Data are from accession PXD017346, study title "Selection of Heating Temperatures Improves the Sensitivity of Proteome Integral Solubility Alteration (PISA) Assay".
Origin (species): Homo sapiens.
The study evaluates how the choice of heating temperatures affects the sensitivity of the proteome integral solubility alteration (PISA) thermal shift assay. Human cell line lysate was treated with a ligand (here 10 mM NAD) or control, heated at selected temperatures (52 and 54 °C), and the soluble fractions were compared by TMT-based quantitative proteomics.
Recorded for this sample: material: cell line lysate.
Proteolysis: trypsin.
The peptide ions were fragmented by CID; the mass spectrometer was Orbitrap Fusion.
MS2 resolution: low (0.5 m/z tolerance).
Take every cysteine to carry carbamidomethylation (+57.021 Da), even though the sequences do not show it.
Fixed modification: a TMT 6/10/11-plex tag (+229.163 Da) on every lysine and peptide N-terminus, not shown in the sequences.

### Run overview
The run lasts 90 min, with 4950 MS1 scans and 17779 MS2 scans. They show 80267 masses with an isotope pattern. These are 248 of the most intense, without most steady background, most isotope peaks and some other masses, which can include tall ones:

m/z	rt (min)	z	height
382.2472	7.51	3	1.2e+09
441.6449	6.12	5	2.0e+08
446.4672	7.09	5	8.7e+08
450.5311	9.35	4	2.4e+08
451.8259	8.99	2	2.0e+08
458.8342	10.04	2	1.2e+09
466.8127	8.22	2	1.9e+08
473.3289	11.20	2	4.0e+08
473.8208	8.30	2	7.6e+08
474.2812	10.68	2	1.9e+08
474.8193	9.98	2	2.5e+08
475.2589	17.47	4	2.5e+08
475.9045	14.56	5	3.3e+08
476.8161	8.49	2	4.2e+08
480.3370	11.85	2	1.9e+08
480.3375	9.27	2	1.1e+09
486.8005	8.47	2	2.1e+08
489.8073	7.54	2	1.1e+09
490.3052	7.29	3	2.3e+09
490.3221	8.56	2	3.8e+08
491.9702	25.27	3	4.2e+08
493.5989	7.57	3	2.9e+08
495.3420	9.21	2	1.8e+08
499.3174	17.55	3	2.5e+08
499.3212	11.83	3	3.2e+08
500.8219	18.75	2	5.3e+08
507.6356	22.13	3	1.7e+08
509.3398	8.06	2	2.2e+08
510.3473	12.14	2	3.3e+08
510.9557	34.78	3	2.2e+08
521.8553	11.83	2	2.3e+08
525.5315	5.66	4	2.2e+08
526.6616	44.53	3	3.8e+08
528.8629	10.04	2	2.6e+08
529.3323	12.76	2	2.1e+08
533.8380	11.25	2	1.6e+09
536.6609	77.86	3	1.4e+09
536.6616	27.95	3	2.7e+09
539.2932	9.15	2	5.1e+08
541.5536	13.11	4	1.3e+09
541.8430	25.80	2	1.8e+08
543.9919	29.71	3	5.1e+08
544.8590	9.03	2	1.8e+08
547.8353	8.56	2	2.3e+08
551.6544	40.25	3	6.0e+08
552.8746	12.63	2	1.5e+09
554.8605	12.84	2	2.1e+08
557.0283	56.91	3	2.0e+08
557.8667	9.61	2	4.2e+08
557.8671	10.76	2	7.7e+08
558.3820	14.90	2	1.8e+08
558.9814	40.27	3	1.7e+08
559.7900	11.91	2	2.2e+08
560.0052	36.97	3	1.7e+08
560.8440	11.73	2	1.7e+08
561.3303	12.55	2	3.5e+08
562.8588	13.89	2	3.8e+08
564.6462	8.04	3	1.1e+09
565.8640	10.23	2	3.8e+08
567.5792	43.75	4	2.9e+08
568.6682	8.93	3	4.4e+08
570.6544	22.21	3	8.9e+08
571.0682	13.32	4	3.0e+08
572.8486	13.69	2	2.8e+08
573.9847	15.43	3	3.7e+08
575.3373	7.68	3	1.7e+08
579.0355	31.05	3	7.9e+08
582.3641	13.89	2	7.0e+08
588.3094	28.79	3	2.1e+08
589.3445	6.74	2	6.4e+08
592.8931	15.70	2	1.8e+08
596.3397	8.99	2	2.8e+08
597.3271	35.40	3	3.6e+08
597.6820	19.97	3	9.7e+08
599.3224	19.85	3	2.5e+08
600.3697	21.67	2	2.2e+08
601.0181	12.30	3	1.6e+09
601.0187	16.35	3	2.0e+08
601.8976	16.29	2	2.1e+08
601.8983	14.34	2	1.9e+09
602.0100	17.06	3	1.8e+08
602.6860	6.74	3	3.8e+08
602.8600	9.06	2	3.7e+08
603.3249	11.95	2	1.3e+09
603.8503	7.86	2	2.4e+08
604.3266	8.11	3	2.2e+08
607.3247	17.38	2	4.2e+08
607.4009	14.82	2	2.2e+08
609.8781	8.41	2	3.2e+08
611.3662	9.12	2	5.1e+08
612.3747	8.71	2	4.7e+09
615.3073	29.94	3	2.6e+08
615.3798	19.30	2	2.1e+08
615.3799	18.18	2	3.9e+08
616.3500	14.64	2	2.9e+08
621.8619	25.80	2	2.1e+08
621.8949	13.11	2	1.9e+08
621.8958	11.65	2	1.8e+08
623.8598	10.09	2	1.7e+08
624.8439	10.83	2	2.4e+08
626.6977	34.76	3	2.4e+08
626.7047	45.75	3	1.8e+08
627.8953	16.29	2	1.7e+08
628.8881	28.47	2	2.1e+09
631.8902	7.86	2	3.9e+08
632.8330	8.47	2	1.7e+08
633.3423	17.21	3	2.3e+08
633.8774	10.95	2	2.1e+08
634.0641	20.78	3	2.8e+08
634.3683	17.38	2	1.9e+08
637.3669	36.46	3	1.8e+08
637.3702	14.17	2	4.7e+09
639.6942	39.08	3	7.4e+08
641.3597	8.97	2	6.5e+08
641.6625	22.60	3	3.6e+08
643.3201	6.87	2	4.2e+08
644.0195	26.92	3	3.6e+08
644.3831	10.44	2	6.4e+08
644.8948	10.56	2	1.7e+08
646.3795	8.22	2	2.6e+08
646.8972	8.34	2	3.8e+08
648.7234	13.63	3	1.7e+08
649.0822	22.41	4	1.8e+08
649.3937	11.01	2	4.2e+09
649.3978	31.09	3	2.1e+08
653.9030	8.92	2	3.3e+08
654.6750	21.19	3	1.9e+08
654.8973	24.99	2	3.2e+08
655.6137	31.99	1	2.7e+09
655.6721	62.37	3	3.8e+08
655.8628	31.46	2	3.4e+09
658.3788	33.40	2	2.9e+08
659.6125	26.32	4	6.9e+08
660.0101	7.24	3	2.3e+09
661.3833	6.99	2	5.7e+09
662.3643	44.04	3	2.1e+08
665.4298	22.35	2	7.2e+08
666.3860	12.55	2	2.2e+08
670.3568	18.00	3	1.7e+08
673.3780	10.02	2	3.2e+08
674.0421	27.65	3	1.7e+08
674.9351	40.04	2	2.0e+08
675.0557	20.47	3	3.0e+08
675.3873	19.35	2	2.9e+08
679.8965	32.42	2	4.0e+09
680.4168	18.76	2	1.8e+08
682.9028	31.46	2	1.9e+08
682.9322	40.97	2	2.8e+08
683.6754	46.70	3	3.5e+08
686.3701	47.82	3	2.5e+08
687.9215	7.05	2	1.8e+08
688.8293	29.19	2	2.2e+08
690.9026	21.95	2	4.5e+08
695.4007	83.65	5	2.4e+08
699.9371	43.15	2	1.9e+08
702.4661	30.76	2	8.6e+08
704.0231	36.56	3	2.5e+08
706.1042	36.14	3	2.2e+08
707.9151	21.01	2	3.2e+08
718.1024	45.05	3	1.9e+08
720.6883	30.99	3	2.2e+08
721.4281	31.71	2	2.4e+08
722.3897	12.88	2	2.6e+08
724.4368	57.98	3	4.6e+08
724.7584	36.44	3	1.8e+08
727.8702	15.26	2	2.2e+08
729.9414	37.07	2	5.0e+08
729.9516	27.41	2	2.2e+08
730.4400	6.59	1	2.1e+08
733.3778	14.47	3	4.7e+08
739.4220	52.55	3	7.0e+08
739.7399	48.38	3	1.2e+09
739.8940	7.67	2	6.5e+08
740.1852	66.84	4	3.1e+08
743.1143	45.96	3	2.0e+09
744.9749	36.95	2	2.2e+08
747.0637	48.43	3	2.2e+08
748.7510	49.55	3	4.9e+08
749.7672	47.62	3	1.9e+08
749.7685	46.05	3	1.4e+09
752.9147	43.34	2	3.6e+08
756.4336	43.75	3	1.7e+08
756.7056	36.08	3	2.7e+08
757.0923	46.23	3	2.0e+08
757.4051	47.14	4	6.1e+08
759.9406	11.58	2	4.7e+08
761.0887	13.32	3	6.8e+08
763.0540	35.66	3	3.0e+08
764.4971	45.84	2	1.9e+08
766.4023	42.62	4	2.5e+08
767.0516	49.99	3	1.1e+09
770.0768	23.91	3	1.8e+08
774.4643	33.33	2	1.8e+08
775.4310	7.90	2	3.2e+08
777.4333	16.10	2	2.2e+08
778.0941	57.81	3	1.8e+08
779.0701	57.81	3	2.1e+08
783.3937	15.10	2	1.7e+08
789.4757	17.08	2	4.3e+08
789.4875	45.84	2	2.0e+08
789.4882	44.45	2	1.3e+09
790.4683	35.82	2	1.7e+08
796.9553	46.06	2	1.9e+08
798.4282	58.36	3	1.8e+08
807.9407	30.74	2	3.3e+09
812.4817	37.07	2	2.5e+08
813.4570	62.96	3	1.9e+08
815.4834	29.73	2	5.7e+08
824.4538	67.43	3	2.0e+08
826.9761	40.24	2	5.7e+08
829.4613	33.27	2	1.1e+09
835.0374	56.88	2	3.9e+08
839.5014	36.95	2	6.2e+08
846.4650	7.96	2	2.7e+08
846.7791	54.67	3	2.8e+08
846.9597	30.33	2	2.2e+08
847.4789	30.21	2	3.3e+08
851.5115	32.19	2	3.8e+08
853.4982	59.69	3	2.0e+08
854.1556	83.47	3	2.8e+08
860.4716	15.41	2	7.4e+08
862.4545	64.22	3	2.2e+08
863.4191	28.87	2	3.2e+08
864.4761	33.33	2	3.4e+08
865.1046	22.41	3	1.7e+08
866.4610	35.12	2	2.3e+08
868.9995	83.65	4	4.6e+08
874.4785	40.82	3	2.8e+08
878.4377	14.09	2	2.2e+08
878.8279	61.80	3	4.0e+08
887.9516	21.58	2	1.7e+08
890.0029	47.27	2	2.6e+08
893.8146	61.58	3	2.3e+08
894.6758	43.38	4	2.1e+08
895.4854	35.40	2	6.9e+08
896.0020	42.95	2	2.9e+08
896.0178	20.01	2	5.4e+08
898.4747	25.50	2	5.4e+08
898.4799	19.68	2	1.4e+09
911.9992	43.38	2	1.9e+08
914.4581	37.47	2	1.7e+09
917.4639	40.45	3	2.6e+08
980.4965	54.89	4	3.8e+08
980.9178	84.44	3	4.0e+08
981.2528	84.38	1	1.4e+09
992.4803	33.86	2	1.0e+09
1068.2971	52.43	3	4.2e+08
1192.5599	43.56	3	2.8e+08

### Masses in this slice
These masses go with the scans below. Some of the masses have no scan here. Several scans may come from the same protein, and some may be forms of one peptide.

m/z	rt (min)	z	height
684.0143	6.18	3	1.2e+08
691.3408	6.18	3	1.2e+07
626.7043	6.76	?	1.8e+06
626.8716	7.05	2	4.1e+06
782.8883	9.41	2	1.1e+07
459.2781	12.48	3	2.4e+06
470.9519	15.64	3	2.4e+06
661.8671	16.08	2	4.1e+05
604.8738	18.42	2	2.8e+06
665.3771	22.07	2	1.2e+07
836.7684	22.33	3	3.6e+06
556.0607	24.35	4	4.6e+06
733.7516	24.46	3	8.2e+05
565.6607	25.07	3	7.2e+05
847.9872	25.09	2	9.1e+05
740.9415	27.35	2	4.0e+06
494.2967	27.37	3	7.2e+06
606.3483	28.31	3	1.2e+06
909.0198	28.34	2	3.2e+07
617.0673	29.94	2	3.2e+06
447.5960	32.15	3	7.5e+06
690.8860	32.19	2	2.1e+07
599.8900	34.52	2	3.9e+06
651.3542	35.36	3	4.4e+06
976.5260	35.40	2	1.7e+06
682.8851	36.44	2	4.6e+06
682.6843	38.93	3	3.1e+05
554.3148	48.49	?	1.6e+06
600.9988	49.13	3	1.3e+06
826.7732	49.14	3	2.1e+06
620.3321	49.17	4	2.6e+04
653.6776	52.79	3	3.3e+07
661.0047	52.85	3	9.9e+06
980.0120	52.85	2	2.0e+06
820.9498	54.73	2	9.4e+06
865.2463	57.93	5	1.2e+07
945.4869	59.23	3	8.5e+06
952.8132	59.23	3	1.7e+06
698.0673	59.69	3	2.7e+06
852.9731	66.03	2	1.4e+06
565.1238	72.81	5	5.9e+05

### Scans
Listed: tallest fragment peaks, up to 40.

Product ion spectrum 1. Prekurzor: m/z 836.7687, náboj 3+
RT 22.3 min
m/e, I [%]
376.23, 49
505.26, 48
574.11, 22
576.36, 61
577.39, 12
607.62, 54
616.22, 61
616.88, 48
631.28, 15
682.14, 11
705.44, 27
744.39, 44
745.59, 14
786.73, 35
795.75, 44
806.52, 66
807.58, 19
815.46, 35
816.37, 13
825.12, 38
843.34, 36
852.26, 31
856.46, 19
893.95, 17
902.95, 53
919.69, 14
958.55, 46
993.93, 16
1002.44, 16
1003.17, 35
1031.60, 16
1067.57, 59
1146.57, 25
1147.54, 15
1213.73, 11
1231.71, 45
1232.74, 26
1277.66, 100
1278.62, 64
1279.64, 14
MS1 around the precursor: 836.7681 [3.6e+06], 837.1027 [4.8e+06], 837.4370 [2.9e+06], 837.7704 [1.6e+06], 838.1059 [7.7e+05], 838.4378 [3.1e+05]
Fragment annotation:
mz,ion
1277.66,b10
806.52,y5
1278.62,b10 M+1
576.36,y3
616.22,y9^2+
902.95,b15^2+
376.23,y1
505.26,y2
1231.71,y9
795.75,b13^2+
744.39,b5
815.46,b6
852.26,b14^2+
705.44,y4
1232.74,y9 M+1
1146.57,b9
574.11,b9^2+
807.58,y5 M+1
1002.44,b17^2+
1031.60,b8
1147.54,b9 M+1
631.28,b4
745.59,b5 M+1
919.69,y6
816.37,b6 M+1
577.39,y3 M+1
682.14,y10^2+
Top candidate: TQTAIASEDMPNTLTEAEK, probability 0.99

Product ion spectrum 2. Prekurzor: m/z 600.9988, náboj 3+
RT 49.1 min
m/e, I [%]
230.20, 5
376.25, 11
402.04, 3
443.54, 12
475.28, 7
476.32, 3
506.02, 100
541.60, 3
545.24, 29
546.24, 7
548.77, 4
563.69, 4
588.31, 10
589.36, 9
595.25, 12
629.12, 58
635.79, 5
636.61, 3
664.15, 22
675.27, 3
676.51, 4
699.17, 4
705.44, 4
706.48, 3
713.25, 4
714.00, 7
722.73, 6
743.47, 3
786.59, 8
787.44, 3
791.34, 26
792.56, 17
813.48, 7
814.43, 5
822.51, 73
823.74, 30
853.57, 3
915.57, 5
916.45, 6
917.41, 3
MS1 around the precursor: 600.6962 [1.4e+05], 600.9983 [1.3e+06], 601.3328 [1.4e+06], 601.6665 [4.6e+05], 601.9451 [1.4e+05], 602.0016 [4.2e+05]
Fragment annotation:
mz,ion
629.12,y9^2+
545.24,b3
664.15,b10^2+
595.25,parent-H2O^3+
376.25,y1
475.28,y2
813.48,b5
546.24,b3 M+1
676.51,b4
476.32,y2 M+1
675.27,y4
Top candidate: SLDMDSIIAEVK and a sodium ion in place of a proton (+21.982 Da), position not fixed by the fragments, probability 0.90

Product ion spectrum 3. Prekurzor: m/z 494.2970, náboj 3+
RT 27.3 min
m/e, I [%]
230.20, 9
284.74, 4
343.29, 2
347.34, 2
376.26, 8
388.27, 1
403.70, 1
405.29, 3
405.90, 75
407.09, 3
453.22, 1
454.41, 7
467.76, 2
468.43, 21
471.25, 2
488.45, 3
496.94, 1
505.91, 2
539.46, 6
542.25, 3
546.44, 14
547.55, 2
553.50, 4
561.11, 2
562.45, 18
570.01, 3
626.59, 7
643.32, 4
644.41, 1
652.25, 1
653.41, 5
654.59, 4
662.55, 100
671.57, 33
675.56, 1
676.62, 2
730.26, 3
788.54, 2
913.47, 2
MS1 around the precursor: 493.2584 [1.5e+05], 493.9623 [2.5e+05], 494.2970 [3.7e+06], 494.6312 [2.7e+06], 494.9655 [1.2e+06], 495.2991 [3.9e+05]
Fragment annotation: none
Top candidate: unknown

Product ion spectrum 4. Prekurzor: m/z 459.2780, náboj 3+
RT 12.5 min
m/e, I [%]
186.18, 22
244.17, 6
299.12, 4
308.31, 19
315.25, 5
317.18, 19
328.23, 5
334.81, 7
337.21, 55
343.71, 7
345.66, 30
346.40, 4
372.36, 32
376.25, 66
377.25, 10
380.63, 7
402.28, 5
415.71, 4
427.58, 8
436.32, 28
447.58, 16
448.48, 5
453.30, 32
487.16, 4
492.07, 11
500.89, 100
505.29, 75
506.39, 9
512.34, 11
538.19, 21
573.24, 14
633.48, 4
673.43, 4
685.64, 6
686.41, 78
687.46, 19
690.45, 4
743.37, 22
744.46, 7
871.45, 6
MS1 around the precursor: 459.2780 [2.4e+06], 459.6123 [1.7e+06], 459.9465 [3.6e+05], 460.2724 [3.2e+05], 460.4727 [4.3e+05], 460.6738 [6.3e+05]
Fragment annotation:
mz,ion
500.89,b7^2+
686.41,b4
505.29,y2
376.25,y1
372.36,b5^2+
345.66,y4^2+
436.32,b6^2+
743.37,b5
687.46,b4 M+1
317.18,y3^2+
573.24,b3
377.25,y1 M+1
506.39,y2 M+1
343.71,b4^2+
334.81,b4-H2O^2+
744.46,b5 M+1
871.45,b6
315.25,a1
402.28,y5^2+
673.43,y4-NH3
690.45,y4
633.48,y3
Top candidate: LETLGQEK, probability 0.99

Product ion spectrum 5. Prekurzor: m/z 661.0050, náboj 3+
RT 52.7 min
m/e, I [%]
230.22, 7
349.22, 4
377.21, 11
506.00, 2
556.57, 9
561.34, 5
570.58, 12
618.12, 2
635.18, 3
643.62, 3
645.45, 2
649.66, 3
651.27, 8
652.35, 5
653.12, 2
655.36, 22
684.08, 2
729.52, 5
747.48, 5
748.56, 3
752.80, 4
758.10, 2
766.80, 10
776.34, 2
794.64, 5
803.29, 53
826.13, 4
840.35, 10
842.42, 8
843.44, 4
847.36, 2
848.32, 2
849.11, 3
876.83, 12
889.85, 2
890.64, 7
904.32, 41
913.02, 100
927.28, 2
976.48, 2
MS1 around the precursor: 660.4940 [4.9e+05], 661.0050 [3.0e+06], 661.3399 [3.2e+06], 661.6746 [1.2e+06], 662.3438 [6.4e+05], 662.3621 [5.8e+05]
Fragment annotation:
mz,ion
803.29,y14^2+
904.32,b14^2+
655.36,parent-H2O^3+
570.58,b8^2+
377.21,b1
840.35,b13^2+
766.80,b12^2+
747.48,b5
729.52,b5-H2O
349.22,a1
748.56,b5 M+1
618.12,y10^2+
Top candidate: FPSVSLQEASSFFQR with a sodium ion in place of a proton (+21.982 Da) (unlocalised), probability 0.40

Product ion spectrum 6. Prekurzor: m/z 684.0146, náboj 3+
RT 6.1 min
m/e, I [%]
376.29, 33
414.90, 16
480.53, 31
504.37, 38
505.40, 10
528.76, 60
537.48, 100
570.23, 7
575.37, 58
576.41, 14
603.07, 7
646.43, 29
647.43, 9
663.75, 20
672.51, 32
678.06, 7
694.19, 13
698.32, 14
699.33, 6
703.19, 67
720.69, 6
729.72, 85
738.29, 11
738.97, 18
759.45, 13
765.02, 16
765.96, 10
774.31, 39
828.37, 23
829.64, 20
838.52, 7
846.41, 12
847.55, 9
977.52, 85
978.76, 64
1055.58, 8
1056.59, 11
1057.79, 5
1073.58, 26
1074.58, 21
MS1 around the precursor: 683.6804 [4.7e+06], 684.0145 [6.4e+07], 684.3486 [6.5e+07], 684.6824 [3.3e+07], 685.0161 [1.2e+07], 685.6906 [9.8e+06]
Fragment annotation:
mz,ion
537.48,y8^2+
977.52,b7
703.19,b11^2+
575.37,y3
774.31,b13^2+
504.37,y2
376.29,y1
646.43,y4
1073.58,y8
828.37,b6-H2O
765.02,b13-H2O^2+
576.41,y3 M+1
759.45,b5
846.41,b6
738.29,b12^2+
1056.59,y8-NH3 or b8-H2O
505.40,y2 M+1
647.43,y4 M+1
1055.58,y8-H2O
603.07,y9^2+
678.06,parent-H2O^3+
Top candidate: NTDQASMPDNTAAQK, probability 0.99

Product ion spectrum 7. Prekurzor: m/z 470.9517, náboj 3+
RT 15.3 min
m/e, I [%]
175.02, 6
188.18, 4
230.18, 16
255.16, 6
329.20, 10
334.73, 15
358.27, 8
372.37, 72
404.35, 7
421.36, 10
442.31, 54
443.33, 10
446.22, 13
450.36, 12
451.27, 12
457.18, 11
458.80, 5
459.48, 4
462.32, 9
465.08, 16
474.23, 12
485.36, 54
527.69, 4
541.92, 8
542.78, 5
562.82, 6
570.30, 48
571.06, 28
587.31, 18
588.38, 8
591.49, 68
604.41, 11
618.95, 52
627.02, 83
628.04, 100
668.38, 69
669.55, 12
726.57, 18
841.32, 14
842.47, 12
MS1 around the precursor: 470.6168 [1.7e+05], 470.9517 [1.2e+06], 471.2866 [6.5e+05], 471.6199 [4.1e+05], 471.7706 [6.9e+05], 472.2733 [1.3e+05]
Fragment annotation:
mz,ion
372.37,b4^2+
668.38,y6
485.36,b6^2+
442.31,y4
618.95,b9^2+
570.30,b8^2+
587.31,b3
465.08,parent-H2O^3+
334.73,y6^2+
446.22,a2
474.23,b2
669.55,y6 M+1
443.33,y4 M+1
329.20,y3
541.92,b7^2+
588.38,b3 M+1
255.16,y2-NH3
175.02,y1
Top candidate: PFLRPELGPR, probability 0.99

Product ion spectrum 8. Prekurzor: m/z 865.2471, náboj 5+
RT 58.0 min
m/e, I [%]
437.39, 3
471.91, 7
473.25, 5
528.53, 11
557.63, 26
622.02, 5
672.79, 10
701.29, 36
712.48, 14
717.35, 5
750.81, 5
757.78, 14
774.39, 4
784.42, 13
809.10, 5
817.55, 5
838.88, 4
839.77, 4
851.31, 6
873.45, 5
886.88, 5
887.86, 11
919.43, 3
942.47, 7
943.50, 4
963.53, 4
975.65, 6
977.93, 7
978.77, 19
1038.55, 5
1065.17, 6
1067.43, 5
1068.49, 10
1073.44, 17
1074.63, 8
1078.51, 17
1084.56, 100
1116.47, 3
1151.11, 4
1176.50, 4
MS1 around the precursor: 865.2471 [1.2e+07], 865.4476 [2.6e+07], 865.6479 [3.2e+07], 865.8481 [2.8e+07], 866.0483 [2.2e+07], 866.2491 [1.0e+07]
Fragment annotation:
mz,ion
701.29,y8^2+
557.63,y5^2+
1073.44,b8
757.78,y9^2+
784.42,y16^3+
672.79,y7^2+
1074.63,b8 M+1
942.47,b7-H2O
717.35,b4
622.02,y6^2+
473.25,y2
873.45,b6
943.50,b7-H2O M+1
774.39,b5
Top candidate: ICDVGVSLPLDENMTVTDPEACYIGTEPWKPK, probability 0.99

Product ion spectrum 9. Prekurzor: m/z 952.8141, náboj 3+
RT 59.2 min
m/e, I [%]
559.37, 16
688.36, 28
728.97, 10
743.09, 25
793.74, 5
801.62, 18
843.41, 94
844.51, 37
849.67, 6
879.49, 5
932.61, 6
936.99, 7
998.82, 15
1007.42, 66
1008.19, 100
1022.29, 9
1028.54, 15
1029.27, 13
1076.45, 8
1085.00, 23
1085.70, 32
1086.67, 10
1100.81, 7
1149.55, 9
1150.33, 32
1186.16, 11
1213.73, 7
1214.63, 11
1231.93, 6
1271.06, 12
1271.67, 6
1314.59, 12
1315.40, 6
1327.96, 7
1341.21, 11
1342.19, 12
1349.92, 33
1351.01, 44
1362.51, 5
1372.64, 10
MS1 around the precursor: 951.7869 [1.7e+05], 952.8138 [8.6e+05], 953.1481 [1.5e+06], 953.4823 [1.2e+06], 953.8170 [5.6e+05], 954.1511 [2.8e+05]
Fragment annotation:
mz,ion
843.41,y6
1007.42,b17^2+
844.51,y6 M+1
1150.33,b19^2+
688.36,b4
743.09,b12^2+
1085.00,y19^2+
559.37,b3
1028.54,y18^2+
1271.06,y22^2+
1372.64,y11
1149.55,y20^2+
1100.81,b18^2+
1271.67,y10
1231.93,b20^2+
793.74,b13^2+
Top candidate: SLEELPSGPPPETLSLDWVYGYR and a sodium ion in place of a proton (+21.982 Da), position not fixed by the fragments, probability 0.40

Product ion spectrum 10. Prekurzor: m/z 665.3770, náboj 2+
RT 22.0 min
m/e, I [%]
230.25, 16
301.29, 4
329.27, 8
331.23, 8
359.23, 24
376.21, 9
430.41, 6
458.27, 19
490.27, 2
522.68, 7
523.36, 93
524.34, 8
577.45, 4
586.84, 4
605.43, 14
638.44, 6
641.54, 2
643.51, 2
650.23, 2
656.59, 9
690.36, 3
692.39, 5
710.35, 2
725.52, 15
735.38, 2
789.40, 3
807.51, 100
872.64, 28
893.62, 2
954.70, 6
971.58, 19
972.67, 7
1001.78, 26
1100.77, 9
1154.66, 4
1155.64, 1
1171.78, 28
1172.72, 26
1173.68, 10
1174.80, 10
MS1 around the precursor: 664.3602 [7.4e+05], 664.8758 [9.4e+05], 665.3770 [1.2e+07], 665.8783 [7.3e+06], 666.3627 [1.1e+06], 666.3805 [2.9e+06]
Fragment annotation:
mz,ion
807.51,b5
523.36,y2
872.64,y5
359.23,b1
971.58,y6
458.27,b2
725.52,y4
605.43,b3
656.59,parent-H2O^2+
376.21,y1
524.34,y2 M+1
331.23,a1
972.67,y6 M+1
638.44,y3
430.41,a2
692.39,b4
577.45,a3
789.40,b5-H2O
Top candidate: EVFSDFK, probability 0.99

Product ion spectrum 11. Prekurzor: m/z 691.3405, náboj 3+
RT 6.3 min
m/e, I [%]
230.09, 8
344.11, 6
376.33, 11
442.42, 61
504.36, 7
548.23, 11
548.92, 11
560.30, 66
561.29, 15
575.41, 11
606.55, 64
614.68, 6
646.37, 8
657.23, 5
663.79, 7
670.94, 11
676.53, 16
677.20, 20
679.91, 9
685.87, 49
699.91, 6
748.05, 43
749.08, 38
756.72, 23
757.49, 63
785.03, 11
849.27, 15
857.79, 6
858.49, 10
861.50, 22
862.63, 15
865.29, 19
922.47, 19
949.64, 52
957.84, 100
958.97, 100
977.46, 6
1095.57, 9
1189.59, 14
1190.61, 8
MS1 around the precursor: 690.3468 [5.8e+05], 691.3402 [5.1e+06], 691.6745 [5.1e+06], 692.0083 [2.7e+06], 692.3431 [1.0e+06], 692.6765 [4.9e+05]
Relative to scan 6, the neutral mass is about 21.98 Da heavier. The peaks in common include that scan's b7, y1, y2, y3 and y4. Shifted by that mass, divided by the ion's charge: that scan's b13^2+ to 785.03, y8 to 1095.57, y8^2+ to 548.23.
Fragment annotation:
mz,ion
560.30,b3
606.55,b9^2+
748.05,y12-H2O^2+
756.72,y12^2+
861.50,y6
865.29,y14^2+
862.63,y6 M+1
849.27,b14^2+
561.29,b3 M+1
785.03,b13^2+
575.41,y3
376.33,y1
548.23,y8^2+
1095.57,y8
646.37,y4
504.36,y2
344.11,b1
977.46,b7
657.23,y10^2+
Top candidate: NTDQASMPDNTAAQK with a sodium ion in place of a proton (+21.982 Da); the site is not settled, probability 0.90

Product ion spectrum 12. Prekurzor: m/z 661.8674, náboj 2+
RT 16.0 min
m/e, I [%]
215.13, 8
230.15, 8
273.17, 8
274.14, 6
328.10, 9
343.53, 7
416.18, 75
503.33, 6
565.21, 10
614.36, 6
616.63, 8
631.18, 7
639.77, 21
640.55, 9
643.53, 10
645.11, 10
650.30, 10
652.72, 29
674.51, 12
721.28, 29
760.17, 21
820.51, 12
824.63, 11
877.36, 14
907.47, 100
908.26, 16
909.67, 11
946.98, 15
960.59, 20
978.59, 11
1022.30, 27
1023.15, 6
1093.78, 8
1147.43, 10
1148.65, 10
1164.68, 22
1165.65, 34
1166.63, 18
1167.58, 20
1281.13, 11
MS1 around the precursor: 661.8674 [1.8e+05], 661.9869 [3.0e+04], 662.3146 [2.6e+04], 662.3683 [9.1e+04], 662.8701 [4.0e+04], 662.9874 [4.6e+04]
Fragment annotation:
mz,ion
907.47,y9
416.18,b2
652.72,parent-H2O^2+
721.28,b5
1022.30,y10
760.17,y8
960.59,b8-H2O
877.36,b7
820.51,b6
978.59,b8
1148.65,b10
650.30,b4
328.10,y3-NH3 or y7-H2O^2+
273.17,a1
215.13,y2-NH3
503.33,y5
1023.15,y10 M+1
Top candidate: ADFSAVGTIGR, probability 0.99

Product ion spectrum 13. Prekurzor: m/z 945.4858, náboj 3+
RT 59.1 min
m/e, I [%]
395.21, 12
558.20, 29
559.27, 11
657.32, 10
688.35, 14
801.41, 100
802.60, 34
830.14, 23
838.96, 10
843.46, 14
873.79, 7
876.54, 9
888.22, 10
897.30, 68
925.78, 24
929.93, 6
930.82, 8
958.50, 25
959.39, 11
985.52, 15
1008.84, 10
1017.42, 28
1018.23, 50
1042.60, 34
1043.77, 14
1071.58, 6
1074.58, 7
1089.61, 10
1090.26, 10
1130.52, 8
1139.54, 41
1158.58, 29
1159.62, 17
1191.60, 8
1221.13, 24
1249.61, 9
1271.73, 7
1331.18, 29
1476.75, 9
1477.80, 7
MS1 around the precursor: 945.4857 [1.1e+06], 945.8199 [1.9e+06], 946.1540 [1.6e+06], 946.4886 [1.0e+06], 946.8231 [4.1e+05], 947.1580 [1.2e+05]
Fragment annotation:
mz,ion
801.41,b5
897.30,y15^2+
1139.54,b9 or b19^2+
1042.60,b8
802.60,b5 M+1
1158.58,y9
558.20,y4
1017.42,y18^2+
958.50,y7
925.78,y16^2+
830.14,b14-H2O^2+
1159.62,y9 M+1
985.52,b7
688.35,b4
843.46,y6
1043.77,b8 M+1
395.21,y3
959.39,y7 M+1
657.32,y5
838.96,b14^2+
1089.61,b18^2+
1249.61,b21^2+
1271.73,y10
1071.58,y8
929.93,b16-H2O^2+
Top candidate: SLEELPSGPPPETLSLDWVYGYR, probability 0.99

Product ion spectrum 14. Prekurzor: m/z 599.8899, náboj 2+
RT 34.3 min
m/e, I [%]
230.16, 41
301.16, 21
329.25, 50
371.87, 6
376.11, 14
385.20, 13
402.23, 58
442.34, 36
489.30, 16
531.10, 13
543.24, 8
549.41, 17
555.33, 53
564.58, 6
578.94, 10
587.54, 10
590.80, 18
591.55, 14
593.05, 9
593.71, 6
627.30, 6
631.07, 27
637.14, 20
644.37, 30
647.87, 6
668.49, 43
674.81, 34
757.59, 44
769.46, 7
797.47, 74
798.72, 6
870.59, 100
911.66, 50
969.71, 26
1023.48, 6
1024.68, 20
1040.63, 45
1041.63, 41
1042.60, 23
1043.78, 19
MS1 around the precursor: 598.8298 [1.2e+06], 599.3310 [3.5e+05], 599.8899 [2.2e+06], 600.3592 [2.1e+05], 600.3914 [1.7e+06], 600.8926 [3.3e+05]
Fragment annotation:
mz,ion
870.59,y7
797.47,b5
402.23,y3
555.33,b3
329.25,b1
911.66,b6
757.59,y6
668.49,b4
442.34,b2
644.37,y5
301.16,a1
1024.68,b7
590.80,parent-H2O^2+
385.20,y3-NH3
769.46,a5
627.30,y5-NH3
Top candidate: VILLENLR, probability 0.99

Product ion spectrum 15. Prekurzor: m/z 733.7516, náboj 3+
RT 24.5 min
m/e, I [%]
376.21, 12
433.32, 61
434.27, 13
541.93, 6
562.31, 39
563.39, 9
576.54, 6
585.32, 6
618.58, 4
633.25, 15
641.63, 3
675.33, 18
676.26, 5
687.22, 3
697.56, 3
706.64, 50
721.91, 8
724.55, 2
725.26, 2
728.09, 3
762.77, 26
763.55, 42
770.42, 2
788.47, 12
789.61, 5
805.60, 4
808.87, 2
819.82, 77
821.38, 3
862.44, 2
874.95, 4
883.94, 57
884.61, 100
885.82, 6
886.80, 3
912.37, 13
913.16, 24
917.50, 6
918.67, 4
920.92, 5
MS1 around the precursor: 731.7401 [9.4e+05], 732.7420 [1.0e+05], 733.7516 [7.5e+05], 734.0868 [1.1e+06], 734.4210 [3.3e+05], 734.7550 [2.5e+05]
Fragment annotation:
mz,ion
819.82,b15^2+
433.32,y2
883.94,b16^2+
706.64,b13^2+
562.31,y3
762.77,b14^2+
675.33,y4
912.37,b17^2+
434.27,y2 M+1
376.21,y1
788.47,y5
563.39,y3 M+1
721.91,y13-H2O^2+
917.50,y6
541.93,b10^2+
585.32,b11^2+
676.26,y4 M+1
789.61,y5 M+1
874.95,b16-H2O^2+
918.67,y6 M+1
770.42,y5-H2O
Top candidate: VSHVSTGGGASLELLEGK, probability 0.90

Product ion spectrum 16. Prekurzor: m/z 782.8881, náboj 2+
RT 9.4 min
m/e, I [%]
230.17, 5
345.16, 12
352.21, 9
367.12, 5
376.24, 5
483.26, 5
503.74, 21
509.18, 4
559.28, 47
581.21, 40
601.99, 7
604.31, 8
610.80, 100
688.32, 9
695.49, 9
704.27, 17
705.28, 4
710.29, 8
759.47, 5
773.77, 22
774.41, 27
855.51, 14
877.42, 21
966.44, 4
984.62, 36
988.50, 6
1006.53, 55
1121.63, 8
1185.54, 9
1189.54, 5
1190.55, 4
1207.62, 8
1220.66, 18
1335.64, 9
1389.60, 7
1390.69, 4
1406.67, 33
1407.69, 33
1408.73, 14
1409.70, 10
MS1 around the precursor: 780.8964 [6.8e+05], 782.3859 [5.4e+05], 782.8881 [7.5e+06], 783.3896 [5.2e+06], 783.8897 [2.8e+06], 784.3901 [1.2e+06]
Fragment annotation:
mz,ion
610.80,y8^2+
1006.53,y6
559.28,b3
773.77,parent-H2O^2+
503.74,y6^2+
1220.66,y8
855.51,y5
345.16,b1
710.29,b4
604.31,y3-NH3
1121.63,y7
601.99,y8-H2O^2+
988.50,y6-H2O
1189.54,b8
376.24,y1
1190.55,b8 M+1
Top candidate: DVDEAYMNK with a sodium ion in place of a proton (+21.982 Da) (unlocalised), probability 0.90

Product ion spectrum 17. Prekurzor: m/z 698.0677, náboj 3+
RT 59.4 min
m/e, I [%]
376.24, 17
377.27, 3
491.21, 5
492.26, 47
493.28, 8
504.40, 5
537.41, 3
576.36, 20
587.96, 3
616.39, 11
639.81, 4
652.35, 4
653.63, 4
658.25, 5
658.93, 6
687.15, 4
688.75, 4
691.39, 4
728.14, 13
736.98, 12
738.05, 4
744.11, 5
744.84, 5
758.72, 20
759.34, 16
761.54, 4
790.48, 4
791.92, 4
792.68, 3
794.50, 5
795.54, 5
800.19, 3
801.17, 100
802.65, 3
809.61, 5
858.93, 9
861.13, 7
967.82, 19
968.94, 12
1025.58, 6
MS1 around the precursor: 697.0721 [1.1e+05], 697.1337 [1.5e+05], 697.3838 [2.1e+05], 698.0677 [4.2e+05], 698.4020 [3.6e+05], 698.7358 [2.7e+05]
Fragment annotation:
mz,ion
801.17,y12^2+
492.26,b2
758.72,b11^2+
576.36,y3
376.24,y1
616.39,b8^2+
858.93,b13^2+ or y13^2+
493.28,b2 M+1
809.61,b12^2+
691.39,y4
790.48,y5
761.54,b4
Top candidate: FDLRPLMEAVDTVK, probability 0.99

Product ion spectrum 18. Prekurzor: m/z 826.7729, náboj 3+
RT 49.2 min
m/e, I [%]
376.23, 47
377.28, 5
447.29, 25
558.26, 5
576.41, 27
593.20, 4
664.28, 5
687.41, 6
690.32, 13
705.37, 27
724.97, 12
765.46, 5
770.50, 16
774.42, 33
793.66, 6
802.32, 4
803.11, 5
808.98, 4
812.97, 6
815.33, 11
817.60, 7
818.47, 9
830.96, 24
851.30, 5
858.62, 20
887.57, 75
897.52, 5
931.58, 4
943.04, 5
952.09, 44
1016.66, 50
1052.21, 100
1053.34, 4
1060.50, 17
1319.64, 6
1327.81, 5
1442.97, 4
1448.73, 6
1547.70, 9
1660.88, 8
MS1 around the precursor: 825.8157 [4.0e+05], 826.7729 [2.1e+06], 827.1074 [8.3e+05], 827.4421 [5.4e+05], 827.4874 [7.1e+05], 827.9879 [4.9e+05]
Fragment annotation:
mz,ion
1052.21,b17^2+
887.57,b14^2+
1016.66,b16^2+
376.23,y1
952.09,b15^2+
774.42,b12^2+
705.37,y4
576.41,y3
447.29,y2
830.96,b13^2+
858.62,b6
1060.50,b8
724.97,b11^2+
1547.70,b12
818.47,y5
1660.88,b13
687.41,y4-H2O
1448.73,b11
1319.64,b10
765.46,b12-H2O^2+
558.26,y3-H2O
943.04,b15-H2O^2+
377.28,y1 M+1
931.58,y6
Top candidate: LTGEEVN[Deamidated]SCVEVLLEEAK, probability 0.95

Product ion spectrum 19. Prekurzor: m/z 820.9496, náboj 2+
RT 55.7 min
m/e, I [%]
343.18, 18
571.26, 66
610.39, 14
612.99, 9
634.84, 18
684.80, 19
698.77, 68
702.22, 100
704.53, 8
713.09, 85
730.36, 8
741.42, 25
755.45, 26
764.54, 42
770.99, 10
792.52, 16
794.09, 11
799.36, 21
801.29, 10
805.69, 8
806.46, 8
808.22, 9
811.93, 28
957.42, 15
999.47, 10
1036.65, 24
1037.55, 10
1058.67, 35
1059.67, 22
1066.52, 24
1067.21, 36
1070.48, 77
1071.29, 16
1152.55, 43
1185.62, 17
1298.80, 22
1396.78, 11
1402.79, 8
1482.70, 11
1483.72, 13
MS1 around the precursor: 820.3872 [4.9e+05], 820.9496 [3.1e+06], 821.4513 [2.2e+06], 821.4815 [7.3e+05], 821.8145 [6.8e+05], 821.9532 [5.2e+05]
Fragment annotation:
mz,ion
1070.48,y10
571.26,b3
811.93,parent-H2O^2+
1298.80,y12
799.36,y7
343.18,b1
1185.62,y11
1071.29,y10 M+1
957.42,y9
1396.78,b11
Top candidate: LLDISASSTEQIL + a sodium ion in place of a proton (+21.982 Da) (site open), probability 0.90

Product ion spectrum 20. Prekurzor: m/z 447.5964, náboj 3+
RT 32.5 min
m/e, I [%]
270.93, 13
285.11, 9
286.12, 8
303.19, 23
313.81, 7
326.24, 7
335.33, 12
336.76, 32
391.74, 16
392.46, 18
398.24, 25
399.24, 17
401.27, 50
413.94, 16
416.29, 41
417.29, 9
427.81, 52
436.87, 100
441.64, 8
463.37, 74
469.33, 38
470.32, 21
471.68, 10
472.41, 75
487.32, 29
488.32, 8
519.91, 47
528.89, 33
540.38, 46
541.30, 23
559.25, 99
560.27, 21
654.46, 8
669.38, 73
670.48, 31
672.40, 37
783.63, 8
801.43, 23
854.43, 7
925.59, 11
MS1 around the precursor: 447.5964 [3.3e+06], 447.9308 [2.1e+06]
Fragment annotation: none
Top candidate: unassigned

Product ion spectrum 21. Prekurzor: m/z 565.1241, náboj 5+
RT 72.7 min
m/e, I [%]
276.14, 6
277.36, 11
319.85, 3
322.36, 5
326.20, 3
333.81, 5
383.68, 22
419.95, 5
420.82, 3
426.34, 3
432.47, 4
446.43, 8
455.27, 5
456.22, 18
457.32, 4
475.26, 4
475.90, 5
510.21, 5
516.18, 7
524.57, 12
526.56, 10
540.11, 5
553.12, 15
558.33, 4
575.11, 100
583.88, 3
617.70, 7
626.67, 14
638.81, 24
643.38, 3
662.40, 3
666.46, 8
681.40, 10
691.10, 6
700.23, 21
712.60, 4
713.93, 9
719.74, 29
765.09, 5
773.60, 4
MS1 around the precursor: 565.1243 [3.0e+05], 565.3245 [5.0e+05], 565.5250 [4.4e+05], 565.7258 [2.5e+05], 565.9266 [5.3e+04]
Fragment annotation:
mz,ion
575.11,y9^2+
638.81,y10^2+
700.23,b11^2+
456.22,b2
553.12,b3
277.36,b3^2+
526.56,y8^2+
666.46,b4
457.32,b2 M+1
643.38,y4
Top candidate: LLPIDGANDLFFQPPPLTPT[Dehydrated]SK, probability 0.20; or LLPIDGANDLFFQPPPLTPTS[Dehydrated]K, probability 0.15
Positional isomers that this scan does not fully resolve.

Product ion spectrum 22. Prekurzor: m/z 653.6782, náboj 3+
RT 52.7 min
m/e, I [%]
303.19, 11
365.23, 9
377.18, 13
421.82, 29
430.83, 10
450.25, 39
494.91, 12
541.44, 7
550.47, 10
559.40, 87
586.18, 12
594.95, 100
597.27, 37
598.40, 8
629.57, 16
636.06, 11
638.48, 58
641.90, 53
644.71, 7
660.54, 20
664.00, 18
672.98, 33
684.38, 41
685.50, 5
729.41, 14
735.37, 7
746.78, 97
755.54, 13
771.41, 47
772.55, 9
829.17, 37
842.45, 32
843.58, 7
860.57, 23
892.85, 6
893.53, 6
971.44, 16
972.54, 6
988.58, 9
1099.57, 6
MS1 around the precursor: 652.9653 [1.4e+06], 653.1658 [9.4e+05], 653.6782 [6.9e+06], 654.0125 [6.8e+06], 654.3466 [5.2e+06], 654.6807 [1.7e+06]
Fragment annotation:
mz,ion
594.95,b9^2+
559.40,b8^2+
638.48,b10^2+
771.41,y6
684.38,y5
450.25,y3
829.17,b13^2+
597.27,y4
672.98,b11-H2O^2+
842.45,y7
421.82,y7^2+
860.57,b6
660.54,b4
971.44,y8
629.57,b10-H2O^2+
729.41,b5-H2O
377.18,b1
755.54,b12^2+
494.91,b7^2+
303.19,y2
550.47,y9^2+ or b8-H2O^2+
430.83,b6^2+
772.55,y6 M+1
988.58,b7
598.40,y4 M+1
541.44,y9-H2O^2+
843.58,y7 M+1
892.85,b14^2+
1099.57,y9
972.54,y8 M+1
685.50,y5 M+1
Top candidate: FPSVSLQEASSFFQR, probability 0.99

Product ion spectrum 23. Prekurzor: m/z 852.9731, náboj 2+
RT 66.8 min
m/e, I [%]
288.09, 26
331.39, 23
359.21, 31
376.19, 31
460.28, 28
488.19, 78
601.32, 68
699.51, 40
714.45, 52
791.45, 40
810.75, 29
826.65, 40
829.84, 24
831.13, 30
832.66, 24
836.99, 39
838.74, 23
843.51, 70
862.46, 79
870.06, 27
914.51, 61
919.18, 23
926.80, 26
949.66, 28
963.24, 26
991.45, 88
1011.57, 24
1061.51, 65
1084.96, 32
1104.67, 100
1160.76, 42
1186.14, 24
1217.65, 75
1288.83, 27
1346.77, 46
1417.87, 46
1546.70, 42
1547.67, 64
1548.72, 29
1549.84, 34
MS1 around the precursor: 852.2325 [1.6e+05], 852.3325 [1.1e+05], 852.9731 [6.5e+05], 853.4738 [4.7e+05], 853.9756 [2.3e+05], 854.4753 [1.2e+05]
Fragment annotation:
mz,ion
1104.67,y9
991.45,y8
862.46,y7
488.19,b2
1217.65,y10
843.51,b5
601.32,b3
1061.51,b7
914.51,b6
714.45,b4
1346.77,y11
1417.87,b10
1160.76,b8
791.45,y6
359.21,b1
460.28,a2
1288.83,b9
288.09,y2
Top candidate: EEIIEAFVQELR, probability 0.99

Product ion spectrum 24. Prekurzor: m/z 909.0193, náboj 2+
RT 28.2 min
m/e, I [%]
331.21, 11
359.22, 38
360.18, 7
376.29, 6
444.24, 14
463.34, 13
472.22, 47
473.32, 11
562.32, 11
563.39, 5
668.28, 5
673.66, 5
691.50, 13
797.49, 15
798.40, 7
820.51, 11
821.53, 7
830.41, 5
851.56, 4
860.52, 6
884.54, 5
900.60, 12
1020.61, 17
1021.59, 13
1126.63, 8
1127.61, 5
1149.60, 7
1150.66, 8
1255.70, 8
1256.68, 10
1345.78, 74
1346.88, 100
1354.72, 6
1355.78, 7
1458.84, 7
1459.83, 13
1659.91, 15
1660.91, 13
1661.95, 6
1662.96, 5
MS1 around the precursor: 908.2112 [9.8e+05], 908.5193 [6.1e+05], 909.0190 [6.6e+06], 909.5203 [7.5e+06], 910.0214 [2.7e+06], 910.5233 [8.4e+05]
Fragment annotation:
mz,ion
1345.78,y10
472.22,b2
359.22,b1
1020.61,y7
797.49,b5
444.24,a2
1021.59,y7 M+1
463.34,y2
691.50,y4
562.32,y3
331.21,a1
820.51,y5
473.32,b2 M+1
1126.63,b8
1255.70,b9
1149.60,y8
1458.84,y11
360.18,b1 M+1
798.40,b5 M+1
821.53,y5 M+1
376.29,y1
1354.72,b10
1127.61,b8 M+1
884.54,b6
563.39,y3 M+1
Top candidate: EIPVESIEEVSK, probability 0.99

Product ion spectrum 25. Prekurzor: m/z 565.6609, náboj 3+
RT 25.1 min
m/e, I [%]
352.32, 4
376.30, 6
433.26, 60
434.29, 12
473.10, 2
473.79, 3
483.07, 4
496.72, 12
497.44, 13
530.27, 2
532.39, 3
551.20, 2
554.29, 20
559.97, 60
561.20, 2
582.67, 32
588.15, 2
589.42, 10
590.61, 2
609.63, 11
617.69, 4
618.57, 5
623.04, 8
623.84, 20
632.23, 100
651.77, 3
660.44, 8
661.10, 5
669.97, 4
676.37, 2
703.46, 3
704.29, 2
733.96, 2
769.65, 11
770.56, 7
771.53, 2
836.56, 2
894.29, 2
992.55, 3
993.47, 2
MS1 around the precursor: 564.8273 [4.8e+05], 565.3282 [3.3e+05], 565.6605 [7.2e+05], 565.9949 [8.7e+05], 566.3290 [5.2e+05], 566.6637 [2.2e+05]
Fragment annotation:
mz,ion
632.23,b10^2+
559.97,parent-H2O^3+
433.26,y2
582.67,b9^2+
554.29,b8^2+
434.29,y2 M+1
496.72,b7^2+
589.42,y4
623.04,b10-H2O^2+
660.44,b11^2+
376.30,y1
352.32,y5^2+
532.39,y3
703.46,y5
992.55,b7
590.61,y4 M+1
836.56,b5
993.47,b7 M+1
676.37,b4
Top candidate: VVTFCGVNGVGK, probability 0.99

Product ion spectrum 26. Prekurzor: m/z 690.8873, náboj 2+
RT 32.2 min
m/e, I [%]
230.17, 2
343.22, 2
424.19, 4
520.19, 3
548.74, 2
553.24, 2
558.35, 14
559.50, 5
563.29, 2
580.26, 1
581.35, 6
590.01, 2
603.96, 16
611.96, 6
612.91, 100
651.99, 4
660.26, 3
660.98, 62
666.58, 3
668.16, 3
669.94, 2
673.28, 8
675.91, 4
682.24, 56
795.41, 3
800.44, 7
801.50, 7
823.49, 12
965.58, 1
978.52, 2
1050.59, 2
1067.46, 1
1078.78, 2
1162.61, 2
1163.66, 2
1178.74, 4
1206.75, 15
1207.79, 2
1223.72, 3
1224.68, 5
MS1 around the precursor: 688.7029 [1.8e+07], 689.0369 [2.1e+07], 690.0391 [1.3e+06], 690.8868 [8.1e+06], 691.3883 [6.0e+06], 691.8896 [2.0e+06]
Fragment annotation:
mz,ion
682.24,parent-H2O^2+
1206.75,b9
558.35,y5
823.49,b5
800.44,y7
581.35,b3
559.50,y5 M+1
1178.74,a9
666.58,a4
795.41,a5
1078.78,b8
343.22,b1
563.29,b3-H2O
1207.79,b9 M+1
965.58,b7
Top candidate: LSELEAALQR with a sodium ion in place of a proton (+21.982 Da); the site is not settled, probability 0.90

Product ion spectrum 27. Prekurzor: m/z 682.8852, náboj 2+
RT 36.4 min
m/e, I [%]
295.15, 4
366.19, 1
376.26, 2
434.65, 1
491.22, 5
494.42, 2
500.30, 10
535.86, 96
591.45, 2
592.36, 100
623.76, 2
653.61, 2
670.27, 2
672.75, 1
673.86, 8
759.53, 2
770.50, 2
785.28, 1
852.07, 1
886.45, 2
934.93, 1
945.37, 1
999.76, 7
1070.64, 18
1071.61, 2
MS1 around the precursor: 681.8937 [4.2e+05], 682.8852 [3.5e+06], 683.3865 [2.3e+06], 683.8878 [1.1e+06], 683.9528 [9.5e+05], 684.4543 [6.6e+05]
Fragment annotation:
mz,ion
1070.64,b8
673.86,parent-H2O^2+
295.15,y2
886.45,b6
1071.61,b8 M+1
366.19,y3
Top candidate: QALQDTLALY, probability 0.90

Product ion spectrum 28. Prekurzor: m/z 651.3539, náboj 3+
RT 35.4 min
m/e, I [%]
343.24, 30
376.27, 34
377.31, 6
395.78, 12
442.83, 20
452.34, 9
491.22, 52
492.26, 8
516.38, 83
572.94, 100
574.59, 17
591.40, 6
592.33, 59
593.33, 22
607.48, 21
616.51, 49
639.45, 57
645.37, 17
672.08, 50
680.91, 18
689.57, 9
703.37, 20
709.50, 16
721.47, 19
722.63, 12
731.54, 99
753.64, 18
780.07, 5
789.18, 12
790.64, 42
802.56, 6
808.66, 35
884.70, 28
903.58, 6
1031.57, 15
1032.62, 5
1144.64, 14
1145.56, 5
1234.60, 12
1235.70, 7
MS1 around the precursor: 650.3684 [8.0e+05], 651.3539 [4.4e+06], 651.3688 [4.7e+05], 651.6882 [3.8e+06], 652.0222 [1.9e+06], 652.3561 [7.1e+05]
Fragment annotation:
mz,ion
572.94,b8^2+
731.54,b11^2+
516.38,b7^2+
592.33,y3
491.22,y2
672.08,b10-H2O^2+
616.51,b9^2+
376.27,y1
343.24,b1
593.33,y3 M+1
607.48,b9-H2O^2+
703.37,y4-H2O
442.83,b6^2+
721.47,y4
680.91,b10^2+
645.37,parent-H2O^3+
1031.57,b7
1144.64,b8
789.18,b12^2+
722.63,y4 M+1
452.34,y6-H2O^2+
492.26,y2 M+1
903.58,y6-H2O
591.40,y8-H2O^2+
377.31,y1 M+1
1032.62,b7 M+1
1145.56,b8 M+1
780.07,b12-H2O^2+
Top candidate: IPPSEMFLSETDK, probability 0.99

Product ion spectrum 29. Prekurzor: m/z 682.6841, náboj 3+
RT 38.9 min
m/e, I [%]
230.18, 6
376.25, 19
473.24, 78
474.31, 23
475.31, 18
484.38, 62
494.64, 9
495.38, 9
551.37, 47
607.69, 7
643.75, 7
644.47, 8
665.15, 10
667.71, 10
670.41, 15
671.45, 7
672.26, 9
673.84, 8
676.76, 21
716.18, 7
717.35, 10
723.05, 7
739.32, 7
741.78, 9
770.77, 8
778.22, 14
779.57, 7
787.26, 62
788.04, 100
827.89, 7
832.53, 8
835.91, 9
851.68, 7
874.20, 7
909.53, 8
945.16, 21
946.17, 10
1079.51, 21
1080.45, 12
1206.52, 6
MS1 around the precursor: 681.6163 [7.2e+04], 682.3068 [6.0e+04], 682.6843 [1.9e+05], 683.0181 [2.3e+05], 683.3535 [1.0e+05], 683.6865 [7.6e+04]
Fragment annotation:
mz,ion
473.24,y2
787.26,b11^2+
551.37,b7^2+
474.31,y2 M+1
676.76,parent-H2O^3+
376.25,y1
778.22,b11-H2O^2+
717.35,y4-H2O
835.91,b12^2+
832.53,y5
607.69,b8^2+
Top candidate: YCNSLPDIPFDPK and a sodium ion in place of a proton (+21.982 Da), position not fixed by the fragments, probability 0.90

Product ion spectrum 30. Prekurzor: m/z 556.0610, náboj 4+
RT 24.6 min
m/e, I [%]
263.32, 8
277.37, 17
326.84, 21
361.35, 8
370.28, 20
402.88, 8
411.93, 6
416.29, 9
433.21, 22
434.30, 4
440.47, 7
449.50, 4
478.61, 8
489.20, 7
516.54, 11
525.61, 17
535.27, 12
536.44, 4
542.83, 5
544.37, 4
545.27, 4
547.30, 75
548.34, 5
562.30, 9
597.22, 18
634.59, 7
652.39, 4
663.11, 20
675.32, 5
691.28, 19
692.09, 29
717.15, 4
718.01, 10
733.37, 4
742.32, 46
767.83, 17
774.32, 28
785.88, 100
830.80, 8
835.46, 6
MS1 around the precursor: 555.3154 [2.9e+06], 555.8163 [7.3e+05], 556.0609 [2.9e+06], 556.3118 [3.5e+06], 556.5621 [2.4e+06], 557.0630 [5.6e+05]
Relative to scan 15, the neutral mass is about 21.98 Da heavier. Shared peaks include that scan's y2, y3 and y4.
Fragment annotation:
mz,ion
785.88,y14^2+
742.32,y13^2+
774.32,b14^2+
433.21,y2
326.84,b4^2+
370.28,b5^2+
663.11,y11^2+
691.28,y12^2+
277.37,b3^2+
535.27,b3-H2O
416.29,b2
562.30,y3
675.32,y4
545.27,y3-NH3
434.30,y2 M+1
449.50,b7^2+
652.39,b4
536.44,b3-H2O M+1
544.37,y3-H2O
Top candidate: VSHVSTGGGASLELLEGK, carrying a sodium ion in place of a proton (+21.982 Da) at an undetermined site, probability 0.90

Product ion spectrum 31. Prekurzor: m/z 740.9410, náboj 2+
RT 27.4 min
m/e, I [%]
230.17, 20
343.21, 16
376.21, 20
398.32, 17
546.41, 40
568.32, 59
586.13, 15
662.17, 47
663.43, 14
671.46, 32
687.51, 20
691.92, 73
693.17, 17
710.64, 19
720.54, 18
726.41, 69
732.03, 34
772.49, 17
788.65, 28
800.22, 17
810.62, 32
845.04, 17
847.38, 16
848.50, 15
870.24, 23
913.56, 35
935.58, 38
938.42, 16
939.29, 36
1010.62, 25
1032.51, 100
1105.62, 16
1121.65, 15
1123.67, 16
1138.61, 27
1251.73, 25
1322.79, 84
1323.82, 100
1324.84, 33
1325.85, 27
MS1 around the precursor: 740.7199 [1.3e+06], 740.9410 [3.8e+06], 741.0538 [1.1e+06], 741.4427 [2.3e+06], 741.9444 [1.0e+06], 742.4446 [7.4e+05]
Fragment annotation:
mz,ion
546.41,y3
935.58,b6
732.03,parent-H2O^2+
810.62,y5
671.46,b4
1138.61,y8
1010.62,y7
376.21,y1
1105.62,b8
343.21,b1
1121.65,y8-NH3
Top candidate: LQAEIEGLK plus a sodium ion in place of a proton (+21.982 Da), site not determined, probability 0.90

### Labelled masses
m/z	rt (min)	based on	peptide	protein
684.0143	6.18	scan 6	NTDQASMPDNTAAQK	MYH9 (or a close relative)
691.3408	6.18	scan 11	NTDQASMPDNTAAQK, carrying a sodium ion in place of a proton (+21.982 Da) at an undetermined site	MYH9 (or a close relative)
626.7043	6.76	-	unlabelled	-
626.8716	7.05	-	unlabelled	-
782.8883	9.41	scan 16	DVDEAYMNK with a sodium ion in place of a proton (+21.982 Da); the site is not settled	KRT8 (or a close relative)
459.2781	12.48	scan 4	LETLGQEK	KRT8 (or a close relative)
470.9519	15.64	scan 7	PFLRPELGPR	UBE4B
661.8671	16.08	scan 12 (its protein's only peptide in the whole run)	ADFSAVGTIGR	PHLPP1 (rests on one peptide)
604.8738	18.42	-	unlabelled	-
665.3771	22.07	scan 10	EVFSDFK	UBE4B
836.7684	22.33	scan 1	TQTAIASEDMPNTLTEAEK	SPTBN1
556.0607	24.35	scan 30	VSHVSTGGGASLELLEGK, carrying a sodium ion in place of a proton (+21.982 Da) at an undetermined site	PGK1 (or a close relative)
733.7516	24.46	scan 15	VSHVSTGGGASLELLEGK	PGK1 (or a close relative)
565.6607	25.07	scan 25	VVTFCGVNGVGK	SRPRA
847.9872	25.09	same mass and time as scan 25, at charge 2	VVTFCGVNGVGK	SRPRA
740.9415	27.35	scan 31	LQAEIEGLK with a sodium ion in place of a proton (+21.982 Da) (unlocalised)	KRT8 (or a close relative)
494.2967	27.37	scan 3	unlabelled	-
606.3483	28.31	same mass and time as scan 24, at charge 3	EIPVESIEEVSK	OGA
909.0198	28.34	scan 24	EIPVESIEEVSK	OGA
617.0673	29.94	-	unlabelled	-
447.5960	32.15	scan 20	unlabelled	-
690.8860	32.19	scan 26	LSELEAALQR plus a sodium ion in place of a proton (+21.982 Da), site not determined	KRT8 (or a close relative)
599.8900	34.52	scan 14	VILLENLR	PGK1 (or a close relative)
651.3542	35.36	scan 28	IPPSEMFLSETDK	CARS1
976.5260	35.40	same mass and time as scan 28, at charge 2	IPPSEMFLSETDK	CARS1
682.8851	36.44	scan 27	QALQDTLALY	SPTBN1
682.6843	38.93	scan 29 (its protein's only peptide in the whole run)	YCNSLPDIPFDPK, carrying a sodium ion in place of a proton (+21.982 Da) at an undetermined site	PAF1 (rests on one peptide)
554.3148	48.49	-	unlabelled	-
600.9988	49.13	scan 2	SLDMDSIIAEVK and a sodium ion in place of a proton (+21.982 Da), position not fixed by the fragments	KRT8 (or a close relative)
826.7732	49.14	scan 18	LTGEEVN[Deamidated]SCVEVLLEEAK	CARS1
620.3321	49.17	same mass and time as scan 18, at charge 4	LTGEEVN[Deamidated]SCVEVLLEEAK	CARS1
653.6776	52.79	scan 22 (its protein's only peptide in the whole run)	FPSVSLQEASSFFQR	PRR4 (rests on one peptide)
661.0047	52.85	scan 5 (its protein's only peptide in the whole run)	FPSVSLQEASSFFQR and a sodium ion in place of a proton (+21.982 Da), position not fixed by the fragments (only a guess)	PRR4, if the peptide is right (rests on one peptide)
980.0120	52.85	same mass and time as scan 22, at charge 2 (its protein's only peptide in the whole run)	FPSVSLQEASSFFQR	PRR4 (rests on one peptide)
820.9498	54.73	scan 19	LLDISASSTEQIL + a sodium ion in place of a proton (+21.982 Da) (site open)	TIMM44
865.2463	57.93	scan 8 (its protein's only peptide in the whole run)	ICDVGVSLPLDENMTVTDPEACYIGTEPWKPK	PBK (rests on one peptide)
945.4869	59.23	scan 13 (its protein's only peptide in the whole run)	SLEELPSGPPPETLSLDWVYGYR	EML3 (rests on one peptide)
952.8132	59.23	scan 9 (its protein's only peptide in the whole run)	SLEELPSGPPPETLSLDWVYGYR, carrying a sodium ion in place of a proton (+21.982 Da) at an undetermined site (only a guess)	EML3, if the peptide is right (rests on one peptide)
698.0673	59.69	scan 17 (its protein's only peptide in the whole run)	FDLRPLMEAVDTVK	TRAF5 (rests on one peptide)
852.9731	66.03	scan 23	EEIIEAFVQELR	VASP
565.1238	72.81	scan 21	LLPIDGANDLFFQPPPLTPT[Dehydrated]SK (only a guess)	OGA, if the peptide is right

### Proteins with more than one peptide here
- Scans 1 and 27: 2 peptides of Spectrin beta chain, non-erythrocytic 1 (SPTBN1, Q01082). These scans cover residues 843-852 and 1081-1099 of its 2364 residues.
- Scans 2, 4, 16, 26 and 31: 5 peptides of Keratin, type II cytoskeletal 8 (KRT8, P05787). These scans cover residues 151-158, 199-207, 253-264, 317-325 and 353-362 of its 483 residues.
- Scans 7 and 10: 2 peptides of Ubiquitin conjugation factor E4 B (UBE4B, O95155). These scans cover residues 193-199 and 1107-1116 of its 1302 residues.
- Scans 14, 15 and 30: 2 peptides of Phosphoglycerate kinase 1 (PGK1, P00558). These scans cover residues 116-123 and 389-406 of its 417 residues. Each could also come from a close relative.
- Scans 18 and 28: 2 peptides of Cysteine--tRNA ligase, cytoplasmic (CARS1, P49589). These scans cover residues 174-191 and 685-697 of its 748 residues.